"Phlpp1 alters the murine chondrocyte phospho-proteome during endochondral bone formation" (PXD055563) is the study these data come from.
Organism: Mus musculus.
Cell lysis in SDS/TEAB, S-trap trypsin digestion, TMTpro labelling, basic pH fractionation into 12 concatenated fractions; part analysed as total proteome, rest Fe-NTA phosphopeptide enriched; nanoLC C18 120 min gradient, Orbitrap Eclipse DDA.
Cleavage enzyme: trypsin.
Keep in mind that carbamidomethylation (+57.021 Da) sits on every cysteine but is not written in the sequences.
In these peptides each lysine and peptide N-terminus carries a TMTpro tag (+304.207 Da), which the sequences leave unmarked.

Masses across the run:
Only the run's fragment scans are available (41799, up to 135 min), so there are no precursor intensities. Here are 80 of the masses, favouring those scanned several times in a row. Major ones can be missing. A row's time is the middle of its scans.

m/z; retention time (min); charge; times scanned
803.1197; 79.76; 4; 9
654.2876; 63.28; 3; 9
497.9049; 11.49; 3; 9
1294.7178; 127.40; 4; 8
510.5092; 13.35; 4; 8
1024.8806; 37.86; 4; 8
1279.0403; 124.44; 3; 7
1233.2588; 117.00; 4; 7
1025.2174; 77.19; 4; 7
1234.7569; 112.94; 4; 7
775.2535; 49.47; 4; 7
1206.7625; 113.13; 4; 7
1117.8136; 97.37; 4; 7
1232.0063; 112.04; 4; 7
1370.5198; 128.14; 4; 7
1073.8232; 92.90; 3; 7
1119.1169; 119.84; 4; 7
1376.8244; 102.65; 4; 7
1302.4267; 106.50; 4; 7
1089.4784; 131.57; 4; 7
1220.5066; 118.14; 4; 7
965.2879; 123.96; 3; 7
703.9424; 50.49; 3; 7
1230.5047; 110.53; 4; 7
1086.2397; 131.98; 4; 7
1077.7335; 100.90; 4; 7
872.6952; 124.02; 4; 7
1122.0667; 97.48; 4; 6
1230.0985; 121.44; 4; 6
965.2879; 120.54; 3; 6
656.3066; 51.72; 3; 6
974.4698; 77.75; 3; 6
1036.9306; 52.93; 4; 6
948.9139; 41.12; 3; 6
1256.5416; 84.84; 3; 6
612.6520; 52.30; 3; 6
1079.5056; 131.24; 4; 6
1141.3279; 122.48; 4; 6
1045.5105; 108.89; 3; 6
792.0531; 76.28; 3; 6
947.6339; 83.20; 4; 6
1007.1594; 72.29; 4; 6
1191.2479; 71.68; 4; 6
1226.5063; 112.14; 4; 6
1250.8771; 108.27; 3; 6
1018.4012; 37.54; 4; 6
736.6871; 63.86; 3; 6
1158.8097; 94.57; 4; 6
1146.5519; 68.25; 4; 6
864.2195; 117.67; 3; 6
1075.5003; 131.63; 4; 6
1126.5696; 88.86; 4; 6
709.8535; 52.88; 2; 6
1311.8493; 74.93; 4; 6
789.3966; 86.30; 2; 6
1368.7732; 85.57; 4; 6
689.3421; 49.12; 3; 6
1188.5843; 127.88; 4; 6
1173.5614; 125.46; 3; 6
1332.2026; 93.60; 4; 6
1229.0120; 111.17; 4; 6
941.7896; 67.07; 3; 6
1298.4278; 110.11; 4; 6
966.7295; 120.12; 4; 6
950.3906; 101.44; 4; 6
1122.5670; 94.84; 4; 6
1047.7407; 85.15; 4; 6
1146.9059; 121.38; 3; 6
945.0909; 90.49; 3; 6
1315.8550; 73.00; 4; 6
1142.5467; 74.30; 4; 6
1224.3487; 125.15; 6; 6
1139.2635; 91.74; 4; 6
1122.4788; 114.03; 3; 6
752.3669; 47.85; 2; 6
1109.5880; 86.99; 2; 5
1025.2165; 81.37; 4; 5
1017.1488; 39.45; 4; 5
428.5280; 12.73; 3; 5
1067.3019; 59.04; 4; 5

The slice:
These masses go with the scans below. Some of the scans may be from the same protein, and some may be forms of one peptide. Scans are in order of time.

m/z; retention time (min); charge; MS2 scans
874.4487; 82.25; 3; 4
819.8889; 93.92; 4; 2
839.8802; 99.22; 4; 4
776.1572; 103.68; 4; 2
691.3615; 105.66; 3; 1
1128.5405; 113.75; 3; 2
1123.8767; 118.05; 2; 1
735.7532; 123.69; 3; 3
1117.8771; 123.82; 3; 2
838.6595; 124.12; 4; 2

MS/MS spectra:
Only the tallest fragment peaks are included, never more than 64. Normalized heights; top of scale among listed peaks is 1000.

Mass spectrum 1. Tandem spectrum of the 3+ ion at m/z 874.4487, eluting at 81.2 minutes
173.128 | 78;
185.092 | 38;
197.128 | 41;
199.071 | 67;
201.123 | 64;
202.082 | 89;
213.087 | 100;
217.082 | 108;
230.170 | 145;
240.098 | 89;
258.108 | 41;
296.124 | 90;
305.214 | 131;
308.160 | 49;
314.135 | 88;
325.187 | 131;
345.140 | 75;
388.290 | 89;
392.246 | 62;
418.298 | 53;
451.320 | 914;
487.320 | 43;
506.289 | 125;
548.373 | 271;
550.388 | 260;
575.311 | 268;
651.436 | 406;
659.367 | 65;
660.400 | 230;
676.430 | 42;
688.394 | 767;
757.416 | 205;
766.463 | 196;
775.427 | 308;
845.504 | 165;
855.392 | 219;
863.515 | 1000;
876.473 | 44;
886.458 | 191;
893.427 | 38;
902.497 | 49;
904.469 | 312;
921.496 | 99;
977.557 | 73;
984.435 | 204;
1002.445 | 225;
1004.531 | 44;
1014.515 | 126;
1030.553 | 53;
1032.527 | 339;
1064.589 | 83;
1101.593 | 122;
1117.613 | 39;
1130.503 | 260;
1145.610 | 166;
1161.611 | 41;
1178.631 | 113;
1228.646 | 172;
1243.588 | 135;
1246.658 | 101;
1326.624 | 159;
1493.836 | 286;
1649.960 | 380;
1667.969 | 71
Call: SNS[+79.9663]LSEQLTVNSNPDTVK
Conf.: firm
Runners-up: none
Source protein: FK506-binding protein 15 (Fkbp15, Q6P9Q6)
Marked peaks:
863.52 → y5
451.32 → y1
688.39 → b4-H3PO4
651.44 → y3
1032.53 → b7-H3PO4
904.47 → b6-H3PO4
775.43 → b5-H3PO4
575.31 → b3-H3PO4
1130.50 → b7
550.39 → y2
1002.45 → b6
855.39 → b5-H2O
984.44 → b6-H2O
766.46 → y4
1145.61 → b8-H3PO4
845.50 → y5-H2O
1326.62 → b9-H2O
1243.59 → b8
305.21 → whole tag
506.29 → b2
1178.63 → y8
217.08 → int. SE
1246.66 → b9-H3PO4
213.09 → int. PD
296.12 → int. PDT-H2O
240.10 → int. EQ-H2O
202.08 → int. NS
314.14 → int. PDT
1064.59 → y7
173.13 → int. LS-CO
345.14 → int. SEQ
977.56 → y6
199.07 → int. SE-H2O
201.12 → int. LS
392.25 → b1
1161.61 → y8-NH3
258.11 → int. EQ
185.09 → int. PD-CO

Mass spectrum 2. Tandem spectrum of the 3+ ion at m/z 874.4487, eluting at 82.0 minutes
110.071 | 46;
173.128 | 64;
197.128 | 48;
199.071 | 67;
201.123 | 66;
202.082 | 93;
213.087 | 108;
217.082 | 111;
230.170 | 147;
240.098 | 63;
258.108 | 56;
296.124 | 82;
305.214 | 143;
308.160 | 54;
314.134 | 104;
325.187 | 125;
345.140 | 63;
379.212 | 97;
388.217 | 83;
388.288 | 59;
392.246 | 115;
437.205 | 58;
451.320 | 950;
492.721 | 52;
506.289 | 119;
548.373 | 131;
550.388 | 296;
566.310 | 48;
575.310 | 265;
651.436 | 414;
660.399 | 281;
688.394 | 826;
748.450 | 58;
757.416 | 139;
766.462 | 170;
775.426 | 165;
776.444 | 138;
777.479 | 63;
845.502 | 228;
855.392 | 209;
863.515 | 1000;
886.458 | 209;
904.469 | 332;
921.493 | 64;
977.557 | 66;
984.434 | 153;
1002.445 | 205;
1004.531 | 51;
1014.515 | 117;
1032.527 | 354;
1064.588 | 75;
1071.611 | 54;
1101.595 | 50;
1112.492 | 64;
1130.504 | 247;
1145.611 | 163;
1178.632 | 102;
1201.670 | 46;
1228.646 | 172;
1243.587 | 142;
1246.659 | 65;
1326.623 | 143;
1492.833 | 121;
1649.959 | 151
Same precursor as scan 1. The peaks in common include scan 1's y1, y2, y3, y4, y5, y6, y7 and y8.
Call: SNS[+79.9663]LSEQLTVNSNPDTVK
Conf.: firm
Runners-up: none
Source protein: FK506-binding protein 15 (Fkbp15, Q6P9Q6)
Marked peaks:
863.52 → y5
451.32 → y1
688.39 → b4-H3PO4
651.44 → y3
1032.53 → b7-H3PO4
904.47 → b6-H3PO4
550.39 → y2
575.31 → b3-H3PO4
1130.50 → b7
845.50 → y5-H2O
855.39 → b5-H2O
1002.45 → b6
766.46 → y4
775.43 → b5-H3PO4
1145.61 → b8-H3PO4
984.43 → b6-H2O
1326.62 → b9-H2O
305.21 → whole tag
1243.59 → b8
506.29 → b2
392.25 → b1
217.08 → int. SE
213.09 → int. PD
314.13 → int. PDT
1178.63 → y8
202.08 → int. NS
296.12 → int. PDT-H2O
1064.59 → y7
199.07 → int. SE-H2O
977.56 → y6
201.12 → int. LS
1246.66 → b9-H3PO4
173.13 → int. LS-CO
1112.49 → b7-H2O
345.14 → int. SEQ
240.10 → int. EQ-H2O
748.45 → y4-H2O
258.11 → int. EQ

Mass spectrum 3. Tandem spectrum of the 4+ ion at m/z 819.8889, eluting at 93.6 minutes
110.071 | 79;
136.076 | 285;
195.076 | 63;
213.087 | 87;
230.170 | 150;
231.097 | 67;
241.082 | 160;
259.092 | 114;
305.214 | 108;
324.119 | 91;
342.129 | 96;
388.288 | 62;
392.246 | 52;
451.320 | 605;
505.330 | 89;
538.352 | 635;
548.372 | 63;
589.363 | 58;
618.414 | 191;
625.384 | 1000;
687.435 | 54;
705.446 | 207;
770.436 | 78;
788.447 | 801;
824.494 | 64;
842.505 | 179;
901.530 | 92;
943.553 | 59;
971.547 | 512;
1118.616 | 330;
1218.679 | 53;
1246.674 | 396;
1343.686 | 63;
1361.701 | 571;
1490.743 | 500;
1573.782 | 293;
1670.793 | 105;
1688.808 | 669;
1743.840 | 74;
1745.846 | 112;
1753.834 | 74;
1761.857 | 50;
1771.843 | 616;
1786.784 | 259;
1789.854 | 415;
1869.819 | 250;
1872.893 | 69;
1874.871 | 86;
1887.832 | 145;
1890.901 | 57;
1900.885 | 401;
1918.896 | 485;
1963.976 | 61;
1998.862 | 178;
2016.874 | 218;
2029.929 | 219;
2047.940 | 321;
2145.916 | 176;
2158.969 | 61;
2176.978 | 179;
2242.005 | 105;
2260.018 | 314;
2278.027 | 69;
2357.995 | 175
Call: SLLSHEFQDETDT[+79.9663]EEETLYSSK
Conf.: tentative
Runners-up: SLLSHEFQDET[+79.9663]DTEEETLYSSK (speculative); SLLSHEFQDETDTEEET[+79.9663]LYSSK (speculative)
Source protein: Carboxypeptidase D (Cpd, O89001)
Marked peaks for the first candidate:
625.38 → y3
788.45 → y4
1688.81 → b12-H2O
538.35 → y2
451.32 → y1
1361.70 → b9
971.55 → b6
1490.74 → b10
1918.90 → b14-H3PO4
1789.85 → b13-H3PO4
1246.67 → b8
1118.62 → b7
2047.94 → b15-H3PO4
1573.78 → b11-H2O
136.08 → immonium Y
1786.78 → y12
1869.82 → b13-H2O
2016.87 → b14
705.45 → b4
618.41 → b3
842.51 → b5
2176.98 → b16-H3PO4
1998.86 → b14-H2O
2145.92 → b15
2358.00 → b17-H2O
241.08 → int. EE-H2O
1887.83 → b13
259.09 → int. EE
305.21 → whole tag
901.53 → y5
505.33 → b2
213.09 → int. ET-H2O
110.07 → immonium H
770.44 → y4-H2O
2278.03 → b17-H3PO4
231.10 → int. ET
824.49 → b5-H2O
1343.69 → b9-H2O
943.55 → a6
687.44 → b4-H2O
1218.68 → a8
392.25 → b1

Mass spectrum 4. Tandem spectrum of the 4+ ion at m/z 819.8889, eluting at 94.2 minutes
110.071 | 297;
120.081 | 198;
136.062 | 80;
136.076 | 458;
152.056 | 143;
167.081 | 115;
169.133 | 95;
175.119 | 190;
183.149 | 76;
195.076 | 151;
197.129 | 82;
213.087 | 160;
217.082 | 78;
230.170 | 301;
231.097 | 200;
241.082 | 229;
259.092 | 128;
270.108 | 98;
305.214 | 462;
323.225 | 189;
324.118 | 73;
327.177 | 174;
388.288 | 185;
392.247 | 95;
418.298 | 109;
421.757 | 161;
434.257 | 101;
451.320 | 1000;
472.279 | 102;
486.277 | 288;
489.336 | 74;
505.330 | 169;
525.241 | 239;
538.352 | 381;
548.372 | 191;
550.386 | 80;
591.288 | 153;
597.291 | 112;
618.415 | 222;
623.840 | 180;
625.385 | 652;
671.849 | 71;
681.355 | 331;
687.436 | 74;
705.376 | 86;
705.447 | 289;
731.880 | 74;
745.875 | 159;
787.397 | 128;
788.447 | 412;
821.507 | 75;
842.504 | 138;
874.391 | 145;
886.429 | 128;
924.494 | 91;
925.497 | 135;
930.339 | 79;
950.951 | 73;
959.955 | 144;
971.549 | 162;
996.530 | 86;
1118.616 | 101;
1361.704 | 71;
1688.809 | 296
Call: SLLSHEFQDETDT[+79.9663]EEETLYSSK
Conf.: tentative
Runners-up: SLLSHEFQDET[+79.9663]DTEEETLYSSK (speculative); SLLSHEFQDETDTEEET[+79.9663]LYSSK (speculative)
Source protein: Carboxypeptidase D (Cpd, O89001)
Marked peaks for the first candidate:
451.32 → y1
625.39 → y3
305.21 → whole tag
136.08 → immonium Y
788.45 → y4
538.35 → y2
681.36 → b9²⁺
110.07 → immonium H
1688.81 → b12-H2O
705.45 → b4
486.28 → b6²⁺
241.08 → int. EE-H2O
618.42 → b3
231.10 → int. ET
120.08 → immonium F
623.84 → b8²⁺
505.33 → b2
971.55 → b6
421.76 → b5²⁺
213.09 → int. ET-H2O
745.88 → b10²⁺
959.96 → b14-H3PO4²⁺
842.50 → b5
259.09 → int. EE
787.40 → b11-H2O²⁺
1118.62 → b7
392.25 → b1
217.08 → int. TD
687.44 → b4-H2O
1361.70 → b9

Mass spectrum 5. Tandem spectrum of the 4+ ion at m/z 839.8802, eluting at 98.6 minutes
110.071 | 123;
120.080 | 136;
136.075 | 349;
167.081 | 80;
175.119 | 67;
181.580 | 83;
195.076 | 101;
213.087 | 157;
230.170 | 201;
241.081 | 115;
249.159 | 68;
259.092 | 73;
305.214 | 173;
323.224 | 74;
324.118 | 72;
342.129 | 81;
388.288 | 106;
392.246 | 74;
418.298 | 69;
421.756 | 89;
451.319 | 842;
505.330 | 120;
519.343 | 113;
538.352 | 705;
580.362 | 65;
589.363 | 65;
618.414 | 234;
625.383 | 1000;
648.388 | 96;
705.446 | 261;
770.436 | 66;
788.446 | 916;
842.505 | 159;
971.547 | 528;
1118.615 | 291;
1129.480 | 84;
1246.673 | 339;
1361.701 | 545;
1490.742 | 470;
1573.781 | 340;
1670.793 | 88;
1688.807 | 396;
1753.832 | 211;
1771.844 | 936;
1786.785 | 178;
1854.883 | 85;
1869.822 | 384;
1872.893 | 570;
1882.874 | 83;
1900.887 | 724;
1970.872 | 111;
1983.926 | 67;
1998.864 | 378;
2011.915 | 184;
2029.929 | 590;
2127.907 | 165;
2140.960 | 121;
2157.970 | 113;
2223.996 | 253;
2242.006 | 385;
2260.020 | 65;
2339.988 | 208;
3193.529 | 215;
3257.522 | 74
Call: SLLSHEFQDET[+79.9663]DT[+79.9663]EEETLYSSK
Conf.: fair
Runners-up: SLLSHEFQDET[+79.9663]DTEEET[+79.9663]LYSSK (speculative); SLLSHEFQDETDT[+79.9663]EEET[+79.9663]LYSSK (speculative)
Source protein: Carboxypeptidase D (Cpd, O89001)
Marked peaks for the first candidate:
625.38 → y3
788.45 → y4
451.32 → y1
538.35 → y2
1361.70 → b9
971.55 → b6
1490.74 → b10
1688.81 → b12-H3PO4
1869.82 → b13-H3PO4
1998.86 → b14-H3PO4
136.08 → immonium Y
1573.78 → b11-H3PO4
1246.67 → b8
1118.62 → b7
705.45 → b4
618.41 → b3
1786.79 → b12
305.21 → whole tag
2127.91 → b15-H3PO4
842.51 → b5
120.08 → immonium F
110.07 → immonium H
505.33 → b2
241.08 → int. EE-H2O
421.76 → b5²⁺
392.25 → b1
259.09 → int. EE
770.44 → y4-H2O

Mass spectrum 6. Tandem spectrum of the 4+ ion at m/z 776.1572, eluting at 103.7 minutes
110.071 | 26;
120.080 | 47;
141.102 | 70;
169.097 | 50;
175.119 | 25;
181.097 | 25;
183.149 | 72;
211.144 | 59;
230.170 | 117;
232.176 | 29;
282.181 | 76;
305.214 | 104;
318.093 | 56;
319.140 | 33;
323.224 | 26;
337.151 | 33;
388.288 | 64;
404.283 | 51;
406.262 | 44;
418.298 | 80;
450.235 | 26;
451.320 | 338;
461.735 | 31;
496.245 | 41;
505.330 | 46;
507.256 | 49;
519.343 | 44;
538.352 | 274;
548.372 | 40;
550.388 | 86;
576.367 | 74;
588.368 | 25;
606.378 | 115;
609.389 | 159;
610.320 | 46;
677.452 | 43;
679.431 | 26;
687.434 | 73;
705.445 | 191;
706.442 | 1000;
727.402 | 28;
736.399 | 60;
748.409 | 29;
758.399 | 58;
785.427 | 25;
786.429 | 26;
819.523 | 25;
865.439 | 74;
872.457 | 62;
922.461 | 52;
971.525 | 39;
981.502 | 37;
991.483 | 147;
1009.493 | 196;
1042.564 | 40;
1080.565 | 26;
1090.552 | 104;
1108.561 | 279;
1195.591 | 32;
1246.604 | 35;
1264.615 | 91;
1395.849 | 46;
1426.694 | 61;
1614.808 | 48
Call: LSACEGSVSS[+79.9663]PTLGPSSPLAIPASK
Conf.: tentative
Runners-up: LSACEGSVSSPTLGPSS[+79.9663]PLAIPASK (speculative); LSACEGSVSSPTLGPS[+79.9663]SPLAIPASK (speculative)
Source protein: TBC1 domain family member 2B (Tbc1d2b, Q3U0J8)
Marked peaks for the first candidate:
706.44 → y4
451.32 → y1
1108.56 → b8
538.35 → y2
1009.49 → b7
609.39 → y3
991.48 → b7-H2O
305.21 → whole tag
1090.55 → b8-H2O
1264.62 → b10-H3PO4
418.30 → b1
282.18 → int. PLA
865.44 → b5
576.37 → b3
183.15 → int. PL-CO
141.10 → int. PA-CO
736.40 → b4
211.14 → int. PL
922.46 → b6
169.10 → int. PA
505.33 → b2
548.37 → a3
981.50 → a7
1195.59 → b9
1080.57 → a8
819.52 → y5

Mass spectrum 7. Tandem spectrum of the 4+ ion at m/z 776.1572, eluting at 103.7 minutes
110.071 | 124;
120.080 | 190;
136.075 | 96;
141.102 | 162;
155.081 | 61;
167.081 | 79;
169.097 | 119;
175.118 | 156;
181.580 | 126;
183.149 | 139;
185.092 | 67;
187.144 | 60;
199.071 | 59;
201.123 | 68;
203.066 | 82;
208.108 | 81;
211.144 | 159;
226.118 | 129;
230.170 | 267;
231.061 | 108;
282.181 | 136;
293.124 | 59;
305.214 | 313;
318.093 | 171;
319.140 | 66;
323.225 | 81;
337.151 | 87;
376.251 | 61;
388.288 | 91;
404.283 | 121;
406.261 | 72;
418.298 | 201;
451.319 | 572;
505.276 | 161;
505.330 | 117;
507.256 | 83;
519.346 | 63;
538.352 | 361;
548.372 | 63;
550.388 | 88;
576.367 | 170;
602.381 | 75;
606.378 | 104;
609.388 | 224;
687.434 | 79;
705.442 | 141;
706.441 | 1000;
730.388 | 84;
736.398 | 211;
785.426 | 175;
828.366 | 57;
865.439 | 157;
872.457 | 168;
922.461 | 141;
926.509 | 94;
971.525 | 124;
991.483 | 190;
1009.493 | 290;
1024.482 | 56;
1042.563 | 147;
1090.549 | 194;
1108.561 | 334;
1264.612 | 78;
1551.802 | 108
Call: LSACEGSVSS[+79.9663]PTLGPSSPLAIPASK
Conf.: tentative
Runners-up: LSACEGSVSSPTLGPSS[+79.9663]PLAIPASK (speculative); LSACEGSVSSPTLGPS[+79.9663]SPLAIPASK (speculative); LSACEGSVS[+79.9663]SPTLGPSSPLAIPASK (speculative)
Source protein: TBC1 domain family member 2B (Tbc1d2b, Q3U0J8)
Marked peaks for the first candidate:
706.44 → y4
451.32 → y1
538.35 → y2
1108.56 → b8
305.21 → whole tag
1009.49 → b7
609.39 → y3
736.40 → b4
418.30 → b1
1090.55 → b8-H2O
991.48 → b7-H2O
576.37 → b3
141.10 → int. PA-CO
211.14 → int. PL
865.44 → b5
922.46 → b6
183.15 → int. PL-CO
282.18 → int. PLA
169.10 → int. PA
505.33 → b2
167.08 → int. PS-H2O
1264.61 → b10-H3PO4
185.09 → int. PS
548.37 → a3
155.08 → int. GP

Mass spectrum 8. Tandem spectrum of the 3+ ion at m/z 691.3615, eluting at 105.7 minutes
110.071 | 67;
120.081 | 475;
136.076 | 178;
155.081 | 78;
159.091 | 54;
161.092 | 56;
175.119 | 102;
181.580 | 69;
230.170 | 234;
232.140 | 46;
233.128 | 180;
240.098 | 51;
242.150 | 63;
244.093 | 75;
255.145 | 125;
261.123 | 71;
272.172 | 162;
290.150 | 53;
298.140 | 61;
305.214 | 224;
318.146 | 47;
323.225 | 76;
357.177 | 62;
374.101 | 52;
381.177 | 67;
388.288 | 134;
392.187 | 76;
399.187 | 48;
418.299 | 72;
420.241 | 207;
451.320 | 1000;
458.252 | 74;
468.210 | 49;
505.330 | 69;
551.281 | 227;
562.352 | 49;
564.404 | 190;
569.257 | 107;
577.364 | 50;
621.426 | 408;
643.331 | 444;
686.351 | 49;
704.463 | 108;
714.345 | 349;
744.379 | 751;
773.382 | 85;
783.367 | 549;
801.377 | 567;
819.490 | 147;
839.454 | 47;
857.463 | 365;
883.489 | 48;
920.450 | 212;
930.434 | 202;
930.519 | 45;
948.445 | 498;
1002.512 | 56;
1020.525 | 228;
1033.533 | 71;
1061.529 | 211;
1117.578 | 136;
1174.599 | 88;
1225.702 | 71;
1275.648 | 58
Call: DMYSFLQDM[+15.9949]GLK
Conf.: firm
Runners-up: none
Source protein: Alpha-2-macroglobulin (A2M, Q7SIH1, Bos taurus), a common contaminant
Marked peaks:
451.32 → y1
801.38 → b4
783.37 → b4-H2O
948.45 → b5
120.08 → immonium F
621.43 → y3
714.35 → b3
551.28 → b2
305.21 → whole tag
920.45 → a5
1061.53 → b6
420.24 → b1
930.43 → b5-H2O
564.40 → y2
136.08 → immonium Y
819.49 → y5-CH4SO
704.46 → y4-CH4SO
773.38 → a4
244.09 → int. QD
1033.53 → a6
242.15 → int. LQ
357.18 → int. LQD
686.35 → a3
883.49 → y5
318.15 → int. M[+15.9949]GL

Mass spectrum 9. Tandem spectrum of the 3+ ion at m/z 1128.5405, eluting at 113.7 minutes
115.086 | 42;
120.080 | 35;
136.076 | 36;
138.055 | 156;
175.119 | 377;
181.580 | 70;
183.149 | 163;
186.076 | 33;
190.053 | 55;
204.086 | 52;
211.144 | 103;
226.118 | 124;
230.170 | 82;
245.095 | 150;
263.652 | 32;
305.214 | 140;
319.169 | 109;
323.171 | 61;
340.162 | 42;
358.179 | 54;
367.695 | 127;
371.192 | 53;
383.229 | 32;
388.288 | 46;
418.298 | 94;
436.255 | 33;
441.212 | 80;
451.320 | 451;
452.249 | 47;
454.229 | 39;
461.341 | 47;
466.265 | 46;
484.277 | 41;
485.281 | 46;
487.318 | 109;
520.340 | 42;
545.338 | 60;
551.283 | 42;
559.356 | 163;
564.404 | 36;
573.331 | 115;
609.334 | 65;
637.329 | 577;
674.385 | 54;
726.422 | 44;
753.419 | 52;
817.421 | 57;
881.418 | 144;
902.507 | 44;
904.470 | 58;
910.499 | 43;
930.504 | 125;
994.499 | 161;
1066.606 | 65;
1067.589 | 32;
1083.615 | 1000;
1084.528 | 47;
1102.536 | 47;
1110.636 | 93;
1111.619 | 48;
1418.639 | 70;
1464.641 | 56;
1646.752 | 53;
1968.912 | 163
Call: M[+15.9949]GQPM[+15.9949]LPILPPQLDSNDS[+79.9663]ETEDATVLR
Conf.: fair
Runners-up: M[+15.9949]GQPM[+15.9949]LPILPPQLDS[+79.9663]NDSETEDATVLR (speculative)
Source protein: FK506-binding protein 15 (Fkbp15, Q6P9Q6)
Marked peaks for the first candidate:
637.33 → b3
175.12 → y1
1968.91 → y18-H3PO4
559.36 → y5
994.50 → b6
881.42 → b5
305.21 → whole tag
930.50 → b6-CH4SO
573.33 → b3-CH4SO
1418.64 → y13-H3PO4
609.33 → a3
323.17 → int. PPQ
904.47 → y8
817.42 → b5-CH4SO
674.39 → y6
358.18 → int. PM[+15.9949]L
1646.75 → y15-H3PO4
452.25 → b1
1102.54 → y10-H3PO4
551.28 → int. PPQLD
454.23 → int. PQLD
436.26 → int. LPPQ

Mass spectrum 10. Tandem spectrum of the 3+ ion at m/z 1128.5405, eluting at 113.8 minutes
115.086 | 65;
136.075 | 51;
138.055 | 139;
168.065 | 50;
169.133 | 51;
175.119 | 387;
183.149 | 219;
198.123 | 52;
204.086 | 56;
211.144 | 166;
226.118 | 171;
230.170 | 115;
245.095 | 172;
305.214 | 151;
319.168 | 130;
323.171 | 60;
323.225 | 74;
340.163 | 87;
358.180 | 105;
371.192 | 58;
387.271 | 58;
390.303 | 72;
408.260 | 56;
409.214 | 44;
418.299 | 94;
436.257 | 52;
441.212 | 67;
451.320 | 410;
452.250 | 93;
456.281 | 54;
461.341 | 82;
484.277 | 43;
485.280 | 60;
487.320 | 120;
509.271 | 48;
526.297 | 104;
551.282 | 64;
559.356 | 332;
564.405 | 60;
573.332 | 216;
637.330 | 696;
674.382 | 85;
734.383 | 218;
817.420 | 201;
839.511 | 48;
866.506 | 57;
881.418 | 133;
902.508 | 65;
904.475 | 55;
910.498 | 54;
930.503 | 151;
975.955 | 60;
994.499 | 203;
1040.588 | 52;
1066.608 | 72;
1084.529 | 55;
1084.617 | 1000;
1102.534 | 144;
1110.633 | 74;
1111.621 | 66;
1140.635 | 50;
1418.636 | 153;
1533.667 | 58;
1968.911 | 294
Call: M[+15.9949]GQPM[+15.9949]LPILPPQLDSNDS[+79.9663]ETEDATVLR
Conf.: good
Runners-up: none
Source protein: FK506-binding protein 15 (Fkbp15, Q6P9Q6)
Marked peaks:
637.33 → b3
175.12 → y1
559.36 → y5
1968.91 → y18-H3PO4
734.38 → b4
573.33 → b3-CH4SO
994.50 → b6
817.42 → b5-CH4SO
1418.64 → y13-H3PO4
305.21 → whole tag
930.50 → b6-CH4SO
1102.53 → y10-H3PO4
881.42 → b5
358.18 → int. PM[+15.9949]L
452.25 → b1
674.38 → y6
551.28 → int. PPQLD
323.17 → int. PPQ
1533.67 → y14-H3PO4
387.27 → y3
904.48 → y8
436.26 → int. LPPQ
1140.64 → b8-CH4SO
509.27 → b2

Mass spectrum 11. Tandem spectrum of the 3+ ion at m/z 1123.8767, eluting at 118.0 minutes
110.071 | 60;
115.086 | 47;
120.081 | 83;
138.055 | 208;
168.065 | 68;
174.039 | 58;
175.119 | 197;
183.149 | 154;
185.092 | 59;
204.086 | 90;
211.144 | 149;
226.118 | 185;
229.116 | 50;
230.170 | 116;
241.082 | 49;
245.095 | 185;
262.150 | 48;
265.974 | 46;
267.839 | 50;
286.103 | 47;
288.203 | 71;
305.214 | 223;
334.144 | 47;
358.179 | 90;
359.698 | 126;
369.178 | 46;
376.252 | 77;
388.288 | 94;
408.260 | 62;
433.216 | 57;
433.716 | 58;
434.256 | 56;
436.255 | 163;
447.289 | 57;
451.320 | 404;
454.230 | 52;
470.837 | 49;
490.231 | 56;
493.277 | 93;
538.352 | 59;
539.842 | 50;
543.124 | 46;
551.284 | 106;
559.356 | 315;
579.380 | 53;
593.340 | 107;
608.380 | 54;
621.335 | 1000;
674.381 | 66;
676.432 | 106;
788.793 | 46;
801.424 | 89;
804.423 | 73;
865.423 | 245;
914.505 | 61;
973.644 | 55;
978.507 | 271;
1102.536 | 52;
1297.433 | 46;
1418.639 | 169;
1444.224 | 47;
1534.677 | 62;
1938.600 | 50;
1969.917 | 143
Call: MGQPM[+15.9949]LPILPPQLDSNDS[+79.9663]ETEDATVLR at M+2
Conf.: tentative
Runners-up: MGQPM[+15.9949]LPILPPQLDSNDSET[+79.9663]EDATVLR at M+2 (speculative); MGQPM[+15.9949]LPILPPQLDS[+79.9663]NDSETEDATVLR at M+2 (speculative)
Source protein: FK506-binding protein 15 (Fkbp15, Q6P9Q6)
Marked peaks for the first candidate:
621.34 → b3
559.36 → y5
978.51 → b6
865.42 → b5
305.21 → whole tag
175.12 → y1
1418.64 → y13-H3PO4
436.26 → b1
593.34 → a3
551.28 → int. PPQLD
493.28 → b2
358.18 → int. PM[+15.9949]L
801.42 → b5-CH4SO
288.20 → y2
674.38 → y6
408.26 → a1
914.51 → b6-CH4SO
1102.54 → y10-H3PO4
454.23 → int. PQLD

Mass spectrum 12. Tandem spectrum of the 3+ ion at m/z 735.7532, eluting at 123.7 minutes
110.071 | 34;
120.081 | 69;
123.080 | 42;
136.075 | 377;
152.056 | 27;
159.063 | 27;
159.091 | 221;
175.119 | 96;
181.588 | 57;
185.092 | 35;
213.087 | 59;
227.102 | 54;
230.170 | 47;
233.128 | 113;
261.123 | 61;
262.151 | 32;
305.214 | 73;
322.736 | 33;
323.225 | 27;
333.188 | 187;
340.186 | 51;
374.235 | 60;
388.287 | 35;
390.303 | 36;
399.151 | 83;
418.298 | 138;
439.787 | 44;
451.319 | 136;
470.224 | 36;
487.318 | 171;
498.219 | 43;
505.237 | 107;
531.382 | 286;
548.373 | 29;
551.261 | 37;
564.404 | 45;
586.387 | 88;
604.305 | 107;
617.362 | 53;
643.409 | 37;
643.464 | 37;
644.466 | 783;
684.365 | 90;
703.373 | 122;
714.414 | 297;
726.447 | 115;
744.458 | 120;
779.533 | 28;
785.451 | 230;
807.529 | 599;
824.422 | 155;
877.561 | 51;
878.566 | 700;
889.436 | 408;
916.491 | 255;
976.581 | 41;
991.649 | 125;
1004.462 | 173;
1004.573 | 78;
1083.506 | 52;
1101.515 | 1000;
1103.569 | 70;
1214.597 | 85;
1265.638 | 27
Call: LLIYAILPDGEVVGDSAR
Conf.: firm
Runners-up: none
Source protein: Alpha-2-macroglobulin (A2M, Q7SIH1, Bos taurus), a common contaminant
Marked peaks:
1101.52 → y11
644.47 → b3
878.57 → b5
807.53 → b4
889.44 → y9
136.08 → immonium Y
531.38 → b2
333.19 → y3
1004.46 → y10
418.30 → b1
991.65 → b6
703.37 → y7
505.24 → y5
604.31 → y6
175.12 → y1
1214.60 → y12
399.15 → int. PDGE
305.21 → whole tag
213.09 → int. PD
1083.51 → y11-H2O
498.22 → int. PDGEV
551.26 → y11²⁺
390.30 → a1
185.09 → int. PD-CO
779.53 → a4

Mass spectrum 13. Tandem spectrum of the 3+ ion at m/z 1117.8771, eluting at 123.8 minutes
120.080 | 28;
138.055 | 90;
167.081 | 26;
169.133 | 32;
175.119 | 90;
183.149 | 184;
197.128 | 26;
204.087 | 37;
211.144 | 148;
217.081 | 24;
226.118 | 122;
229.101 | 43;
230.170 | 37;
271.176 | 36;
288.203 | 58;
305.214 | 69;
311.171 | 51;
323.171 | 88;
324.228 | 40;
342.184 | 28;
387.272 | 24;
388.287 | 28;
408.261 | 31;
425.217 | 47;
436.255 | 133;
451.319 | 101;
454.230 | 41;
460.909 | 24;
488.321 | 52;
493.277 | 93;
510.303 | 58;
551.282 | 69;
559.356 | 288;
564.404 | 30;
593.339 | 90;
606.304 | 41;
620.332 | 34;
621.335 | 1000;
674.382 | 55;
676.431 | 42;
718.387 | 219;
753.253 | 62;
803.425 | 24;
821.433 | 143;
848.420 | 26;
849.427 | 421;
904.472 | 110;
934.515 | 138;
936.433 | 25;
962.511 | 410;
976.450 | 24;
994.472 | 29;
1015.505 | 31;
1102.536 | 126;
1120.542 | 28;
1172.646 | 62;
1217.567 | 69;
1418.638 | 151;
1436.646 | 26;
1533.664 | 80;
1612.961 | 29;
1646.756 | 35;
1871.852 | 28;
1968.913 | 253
Relative to scan 10, this peptide measures about 31.99 Da lighter. The peaks in common include that scan's y1, y3, y5, y6 and y8. Shifted by that mass: scan 10's b5 to 849.43, b6 to 962.51.
Call: MGQPMLPILPPQLDSNDS[+79.9663]ETEDATVLR
Conf.: good
Runners-up: MGQPMLPILPPQLDS[+79.9663]NDSETEDATVLR (speculative)
Source protein: FK506-binding protein 15 (Fkbp15, Q6P9Q6)
Marked peaks for the first candidate:
621.34 → b3
849.43 → b5
962.51 → b6
559.36 → y5
1968.91 → y18-H3PO4
718.39 → b4
183.15 → int. LP-CO
1418.64 → y13-H3PO4
211.14 → int. LP
821.43 → a5
934.52 → a6
436.26 → b1
1102.54 → y10-H3PO4
226.12 → int. QP
904.47 → y8
493.28 → b2
593.34 → a3
175.12 → y1
323.17 → int. PPQ
1533.66 → y14-H3PO4
1217.57 → y11-H3PO4
305.21 → whole tag
551.28 → int. PPQLD
1172.65 → b8
288.20 → y2
674.38 → y6
488.32 → y4
229.10 → int. PM
454.23 → int. PQLD
324.23 → int. LPI
271.18 → y2-NH3
1646.76 → y15-H3PO4
408.26 → a1
1015.51 → y9-H2O
1871.85 → y17-H3PO4
342.18 → int. PML
936.43 → y17-H3PO4²⁺
803.43 → y7
387.27 → y3

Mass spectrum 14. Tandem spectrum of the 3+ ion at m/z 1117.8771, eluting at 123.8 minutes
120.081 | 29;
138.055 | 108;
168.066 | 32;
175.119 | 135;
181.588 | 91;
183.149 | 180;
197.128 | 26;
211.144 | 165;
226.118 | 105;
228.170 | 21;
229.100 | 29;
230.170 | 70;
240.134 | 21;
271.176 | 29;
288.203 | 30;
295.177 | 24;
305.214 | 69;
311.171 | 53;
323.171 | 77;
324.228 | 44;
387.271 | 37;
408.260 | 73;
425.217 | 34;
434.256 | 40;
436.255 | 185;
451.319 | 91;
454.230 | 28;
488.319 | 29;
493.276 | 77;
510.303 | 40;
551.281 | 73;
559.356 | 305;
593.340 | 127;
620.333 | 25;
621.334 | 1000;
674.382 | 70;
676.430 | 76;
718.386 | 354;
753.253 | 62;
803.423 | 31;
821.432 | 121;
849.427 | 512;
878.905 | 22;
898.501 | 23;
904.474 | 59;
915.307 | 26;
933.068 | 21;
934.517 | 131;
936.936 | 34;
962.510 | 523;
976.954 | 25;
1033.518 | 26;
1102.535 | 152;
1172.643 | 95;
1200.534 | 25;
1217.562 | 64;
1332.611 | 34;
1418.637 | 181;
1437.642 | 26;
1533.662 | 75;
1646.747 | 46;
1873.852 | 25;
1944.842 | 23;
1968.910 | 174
The same precursor as scan 13 and at about the same time. The peaks in common include scan 13's y1, y2, y3, y4, y5, y6, y7 and y8.
Call: MGQPMLPILPPQLDSNDS[+79.9663]ETEDATVLR
Conf.: firm
Runners-up: none
Source protein: FK506-binding protein 15 (Fkbp15, Q6P9Q6)
Marked peaks:
621.33 → b3
962.51 → b6
849.43 → b5
718.39 → b4
559.36 → y5
436.26 → b1
1418.64 → y13-H3PO4
183.15 → int. LP-CO
1968.91 → y18-H3PO4
211.14 → int. LP
1102.54 → y10-H3PO4
175.12 → y1
934.52 → a6
593.34 → a3
821.43 → a5
226.12 → int. QP
1172.64 → b8
323.17 → int. PPQ
493.28 → b2
1533.66 → y14-H3PO4
551.28 → int. PPQLD
408.26 → a1
674.38 → y6
305.21 → whole tag
1217.56 → y11-H3PO4
904.47 → y8
1646.75 → y15-H3PO4
324.23 → int. LPI
387.27 → y3
803.42 → y7
288.20 → y2
488.32 → y4
229.10 → int. PM
271.18 → y2-NH3
454.23 → int. PQLD
1033.52 → y9

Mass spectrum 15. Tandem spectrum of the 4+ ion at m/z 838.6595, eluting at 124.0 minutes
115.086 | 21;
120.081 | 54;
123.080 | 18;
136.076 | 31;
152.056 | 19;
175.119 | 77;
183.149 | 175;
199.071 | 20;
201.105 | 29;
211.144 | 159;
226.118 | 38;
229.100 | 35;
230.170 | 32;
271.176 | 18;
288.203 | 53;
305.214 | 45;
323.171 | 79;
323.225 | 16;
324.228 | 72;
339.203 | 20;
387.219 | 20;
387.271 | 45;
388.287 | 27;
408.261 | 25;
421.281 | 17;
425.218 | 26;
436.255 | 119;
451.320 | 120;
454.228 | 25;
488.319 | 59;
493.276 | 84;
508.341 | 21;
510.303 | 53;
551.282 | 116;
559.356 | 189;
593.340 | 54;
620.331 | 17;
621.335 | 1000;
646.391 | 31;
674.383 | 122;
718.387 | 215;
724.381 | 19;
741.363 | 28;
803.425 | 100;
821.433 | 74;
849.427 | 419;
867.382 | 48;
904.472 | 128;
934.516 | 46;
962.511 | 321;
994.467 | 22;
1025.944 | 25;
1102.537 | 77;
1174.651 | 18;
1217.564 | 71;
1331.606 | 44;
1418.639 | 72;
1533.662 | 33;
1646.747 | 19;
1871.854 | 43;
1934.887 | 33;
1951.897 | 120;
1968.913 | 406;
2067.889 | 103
Same neutral mass as scan 13, in a different charge state and at about the same time. The peaks in common include that scan's y1, y2, y3, y4, y5, y6, y7 and y8.
Call: MGQPMLPILPPQLDSNDS[+79.9663]ETEDATVLR
Conf.: firm
Runners-up: none
Source protein: FK506-binding protein 15 (Fkbp15, Q6P9Q6)
Marked peaks:
621.34 → b3
849.43 → b5
1968.91 → y18-H3PO4
962.51 → b6
718.39 → b4
559.36 → y5
183.15 → int. LP-CO
211.14 → int. LP
904.47 → y8
674.38 → y6
436.26 → b1
551.28 → int. PPQLD
803.43 → y7
493.28 → b2
323.17 → int. PPQ
1102.54 → y10-H3PO4
175.12 → y1
821.43 → a5
1418.64 → y13-H3PO4
324.23 → int. LPI
1217.56 → y11-H3PO4
488.32 → y4
593.34 → a3
288.20 → y2
934.52 → a6
305.21 → whole tag
387.27 → y3
1331.61 → y12-H3PO4
1871.85 → y17-H3PO4
226.12 → int. QP
229.10 → int. PM
1533.66 → y14-H3PO4
646.39 → int. PILPPQ
201.11 → int. PM-CO
408.26 → a1
454.23 → int. PQLD
339.20 → int. PQL
1646.75 → y15-H3PO4
271.18 → y2-NH3
421.28 → int. PILP

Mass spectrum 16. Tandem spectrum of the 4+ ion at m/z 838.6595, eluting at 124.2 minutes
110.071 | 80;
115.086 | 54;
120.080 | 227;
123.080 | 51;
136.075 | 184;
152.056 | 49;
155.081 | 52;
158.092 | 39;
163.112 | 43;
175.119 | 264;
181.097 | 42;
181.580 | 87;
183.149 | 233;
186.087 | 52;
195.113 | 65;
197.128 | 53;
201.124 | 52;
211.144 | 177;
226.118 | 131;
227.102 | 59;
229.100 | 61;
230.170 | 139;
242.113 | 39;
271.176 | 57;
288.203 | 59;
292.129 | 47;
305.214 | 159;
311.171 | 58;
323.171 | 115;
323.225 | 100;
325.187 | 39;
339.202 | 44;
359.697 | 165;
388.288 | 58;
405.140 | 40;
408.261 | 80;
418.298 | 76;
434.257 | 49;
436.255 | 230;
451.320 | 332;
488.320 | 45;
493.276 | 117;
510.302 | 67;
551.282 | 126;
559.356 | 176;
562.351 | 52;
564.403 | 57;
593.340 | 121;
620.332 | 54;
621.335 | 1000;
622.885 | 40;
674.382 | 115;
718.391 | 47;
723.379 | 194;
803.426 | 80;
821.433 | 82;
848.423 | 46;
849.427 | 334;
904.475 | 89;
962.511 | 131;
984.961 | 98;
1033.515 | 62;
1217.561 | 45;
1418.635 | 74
The same precursor as scan 15 and at about the same time. Shared peaks include scan 15's b6, y1, y2, y4, y5, y6, y7 and y8.
Call: MGQPMLPILPPQLDSNDS[+79.9663]ETEDATVLR
Conf.: good
Runners-up: MGQPMLPILPPQLDS[+79.9663]NDSETEDATVLR (speculative)
Source protein: FK506-binding protein 15 (Fkbp15, Q6P9Q6)
Marked peaks for the first candidate:
621.34 → b3
849.43 → b5
175.12 → y1
183.15 → int. LP-CO
436.26 → b1
211.14 → int. LP
559.36 → y5
305.21 → whole tag
962.51 → b6
226.12 → int. QP
551.28 → int. PPQLD
593.34 → a3
493.28 → b2
323.17 → int. PPQ
674.38 → y6
984.96 → y18-H3PO4²⁺
904.48 → y8
821.43 → a5
803.43 → y7
408.26 → a1
1418.64 → y13-H3PO4
195.11 → int. PP
1033.52 → y9
229.10 → int. PM
288.20 → y2
271.18 → y2-NH3
186.09 → int. GQ
201.12 → int. TV
718.39 → b4
1217.56 → y11-H3PO4
488.32 → y4
339.20 → int. PQL
158.09 → y1-NH3

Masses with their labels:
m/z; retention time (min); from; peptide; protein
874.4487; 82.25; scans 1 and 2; SNS[+79.9663]LSEQLTVNSNPDTVK; Fkbp15
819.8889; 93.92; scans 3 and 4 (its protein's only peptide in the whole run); SLLSHEFQDETDT[+79.9663]EEETLYSSK (site uncertain); Cpd (rests on one peptide)
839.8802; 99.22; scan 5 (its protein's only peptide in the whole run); SLLSHEFQDET[+79.9663]DT[+79.9663]EEETLYSSK (site uncertain); Cpd (rests on one peptide)
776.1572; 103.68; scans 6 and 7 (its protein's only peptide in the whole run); LSACEGSVSS[+79.9663]PTLGPSSPLAIPASK (site uncertain); Tbc1d2b (rests on one peptide)
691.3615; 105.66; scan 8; DMYSFLQDM[+15.9949]GLK; A2M of Bos taurus, a contaminant
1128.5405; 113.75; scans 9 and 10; M[+15.9949]GQPM[+15.9949]LPILPPQLDSNDS[+79.9663]ETEDATVLR; Fkbp15
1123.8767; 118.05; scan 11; MGQPM[+15.9949]LPILPPQLDSNDS[+79.9663]ETEDATVLR at M+2 (site uncertain); Fkbp15
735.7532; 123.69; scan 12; LLIYAILPDGEVVGDSAR; A2M of Bos taurus, a contaminant
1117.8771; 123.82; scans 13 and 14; MGQPMLPILPPQLDSNDS[+79.9663]ETEDATVLR; Fkbp15
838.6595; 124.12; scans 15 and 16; MGQPMLPILPPQLDSNDS[+79.9663]ETEDATVLR; Fkbp15

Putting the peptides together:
- Scans 1, 2, 9, 10, 11, 13, 14, 15 and 16: 2 peptides of FK506-binding protein 15 (Fkbp15, Q6P9Q6). These scans cover residues 342-359 and 369-395 of its 1216 residues.
- Scans 8 and 12: 2 peptides of Alpha-2-macroglobulin (A2M, Q7SIH1, Bos taurus), a common contaminant. These scans cover residues 540-557 and 667-678 of its 1510 residues.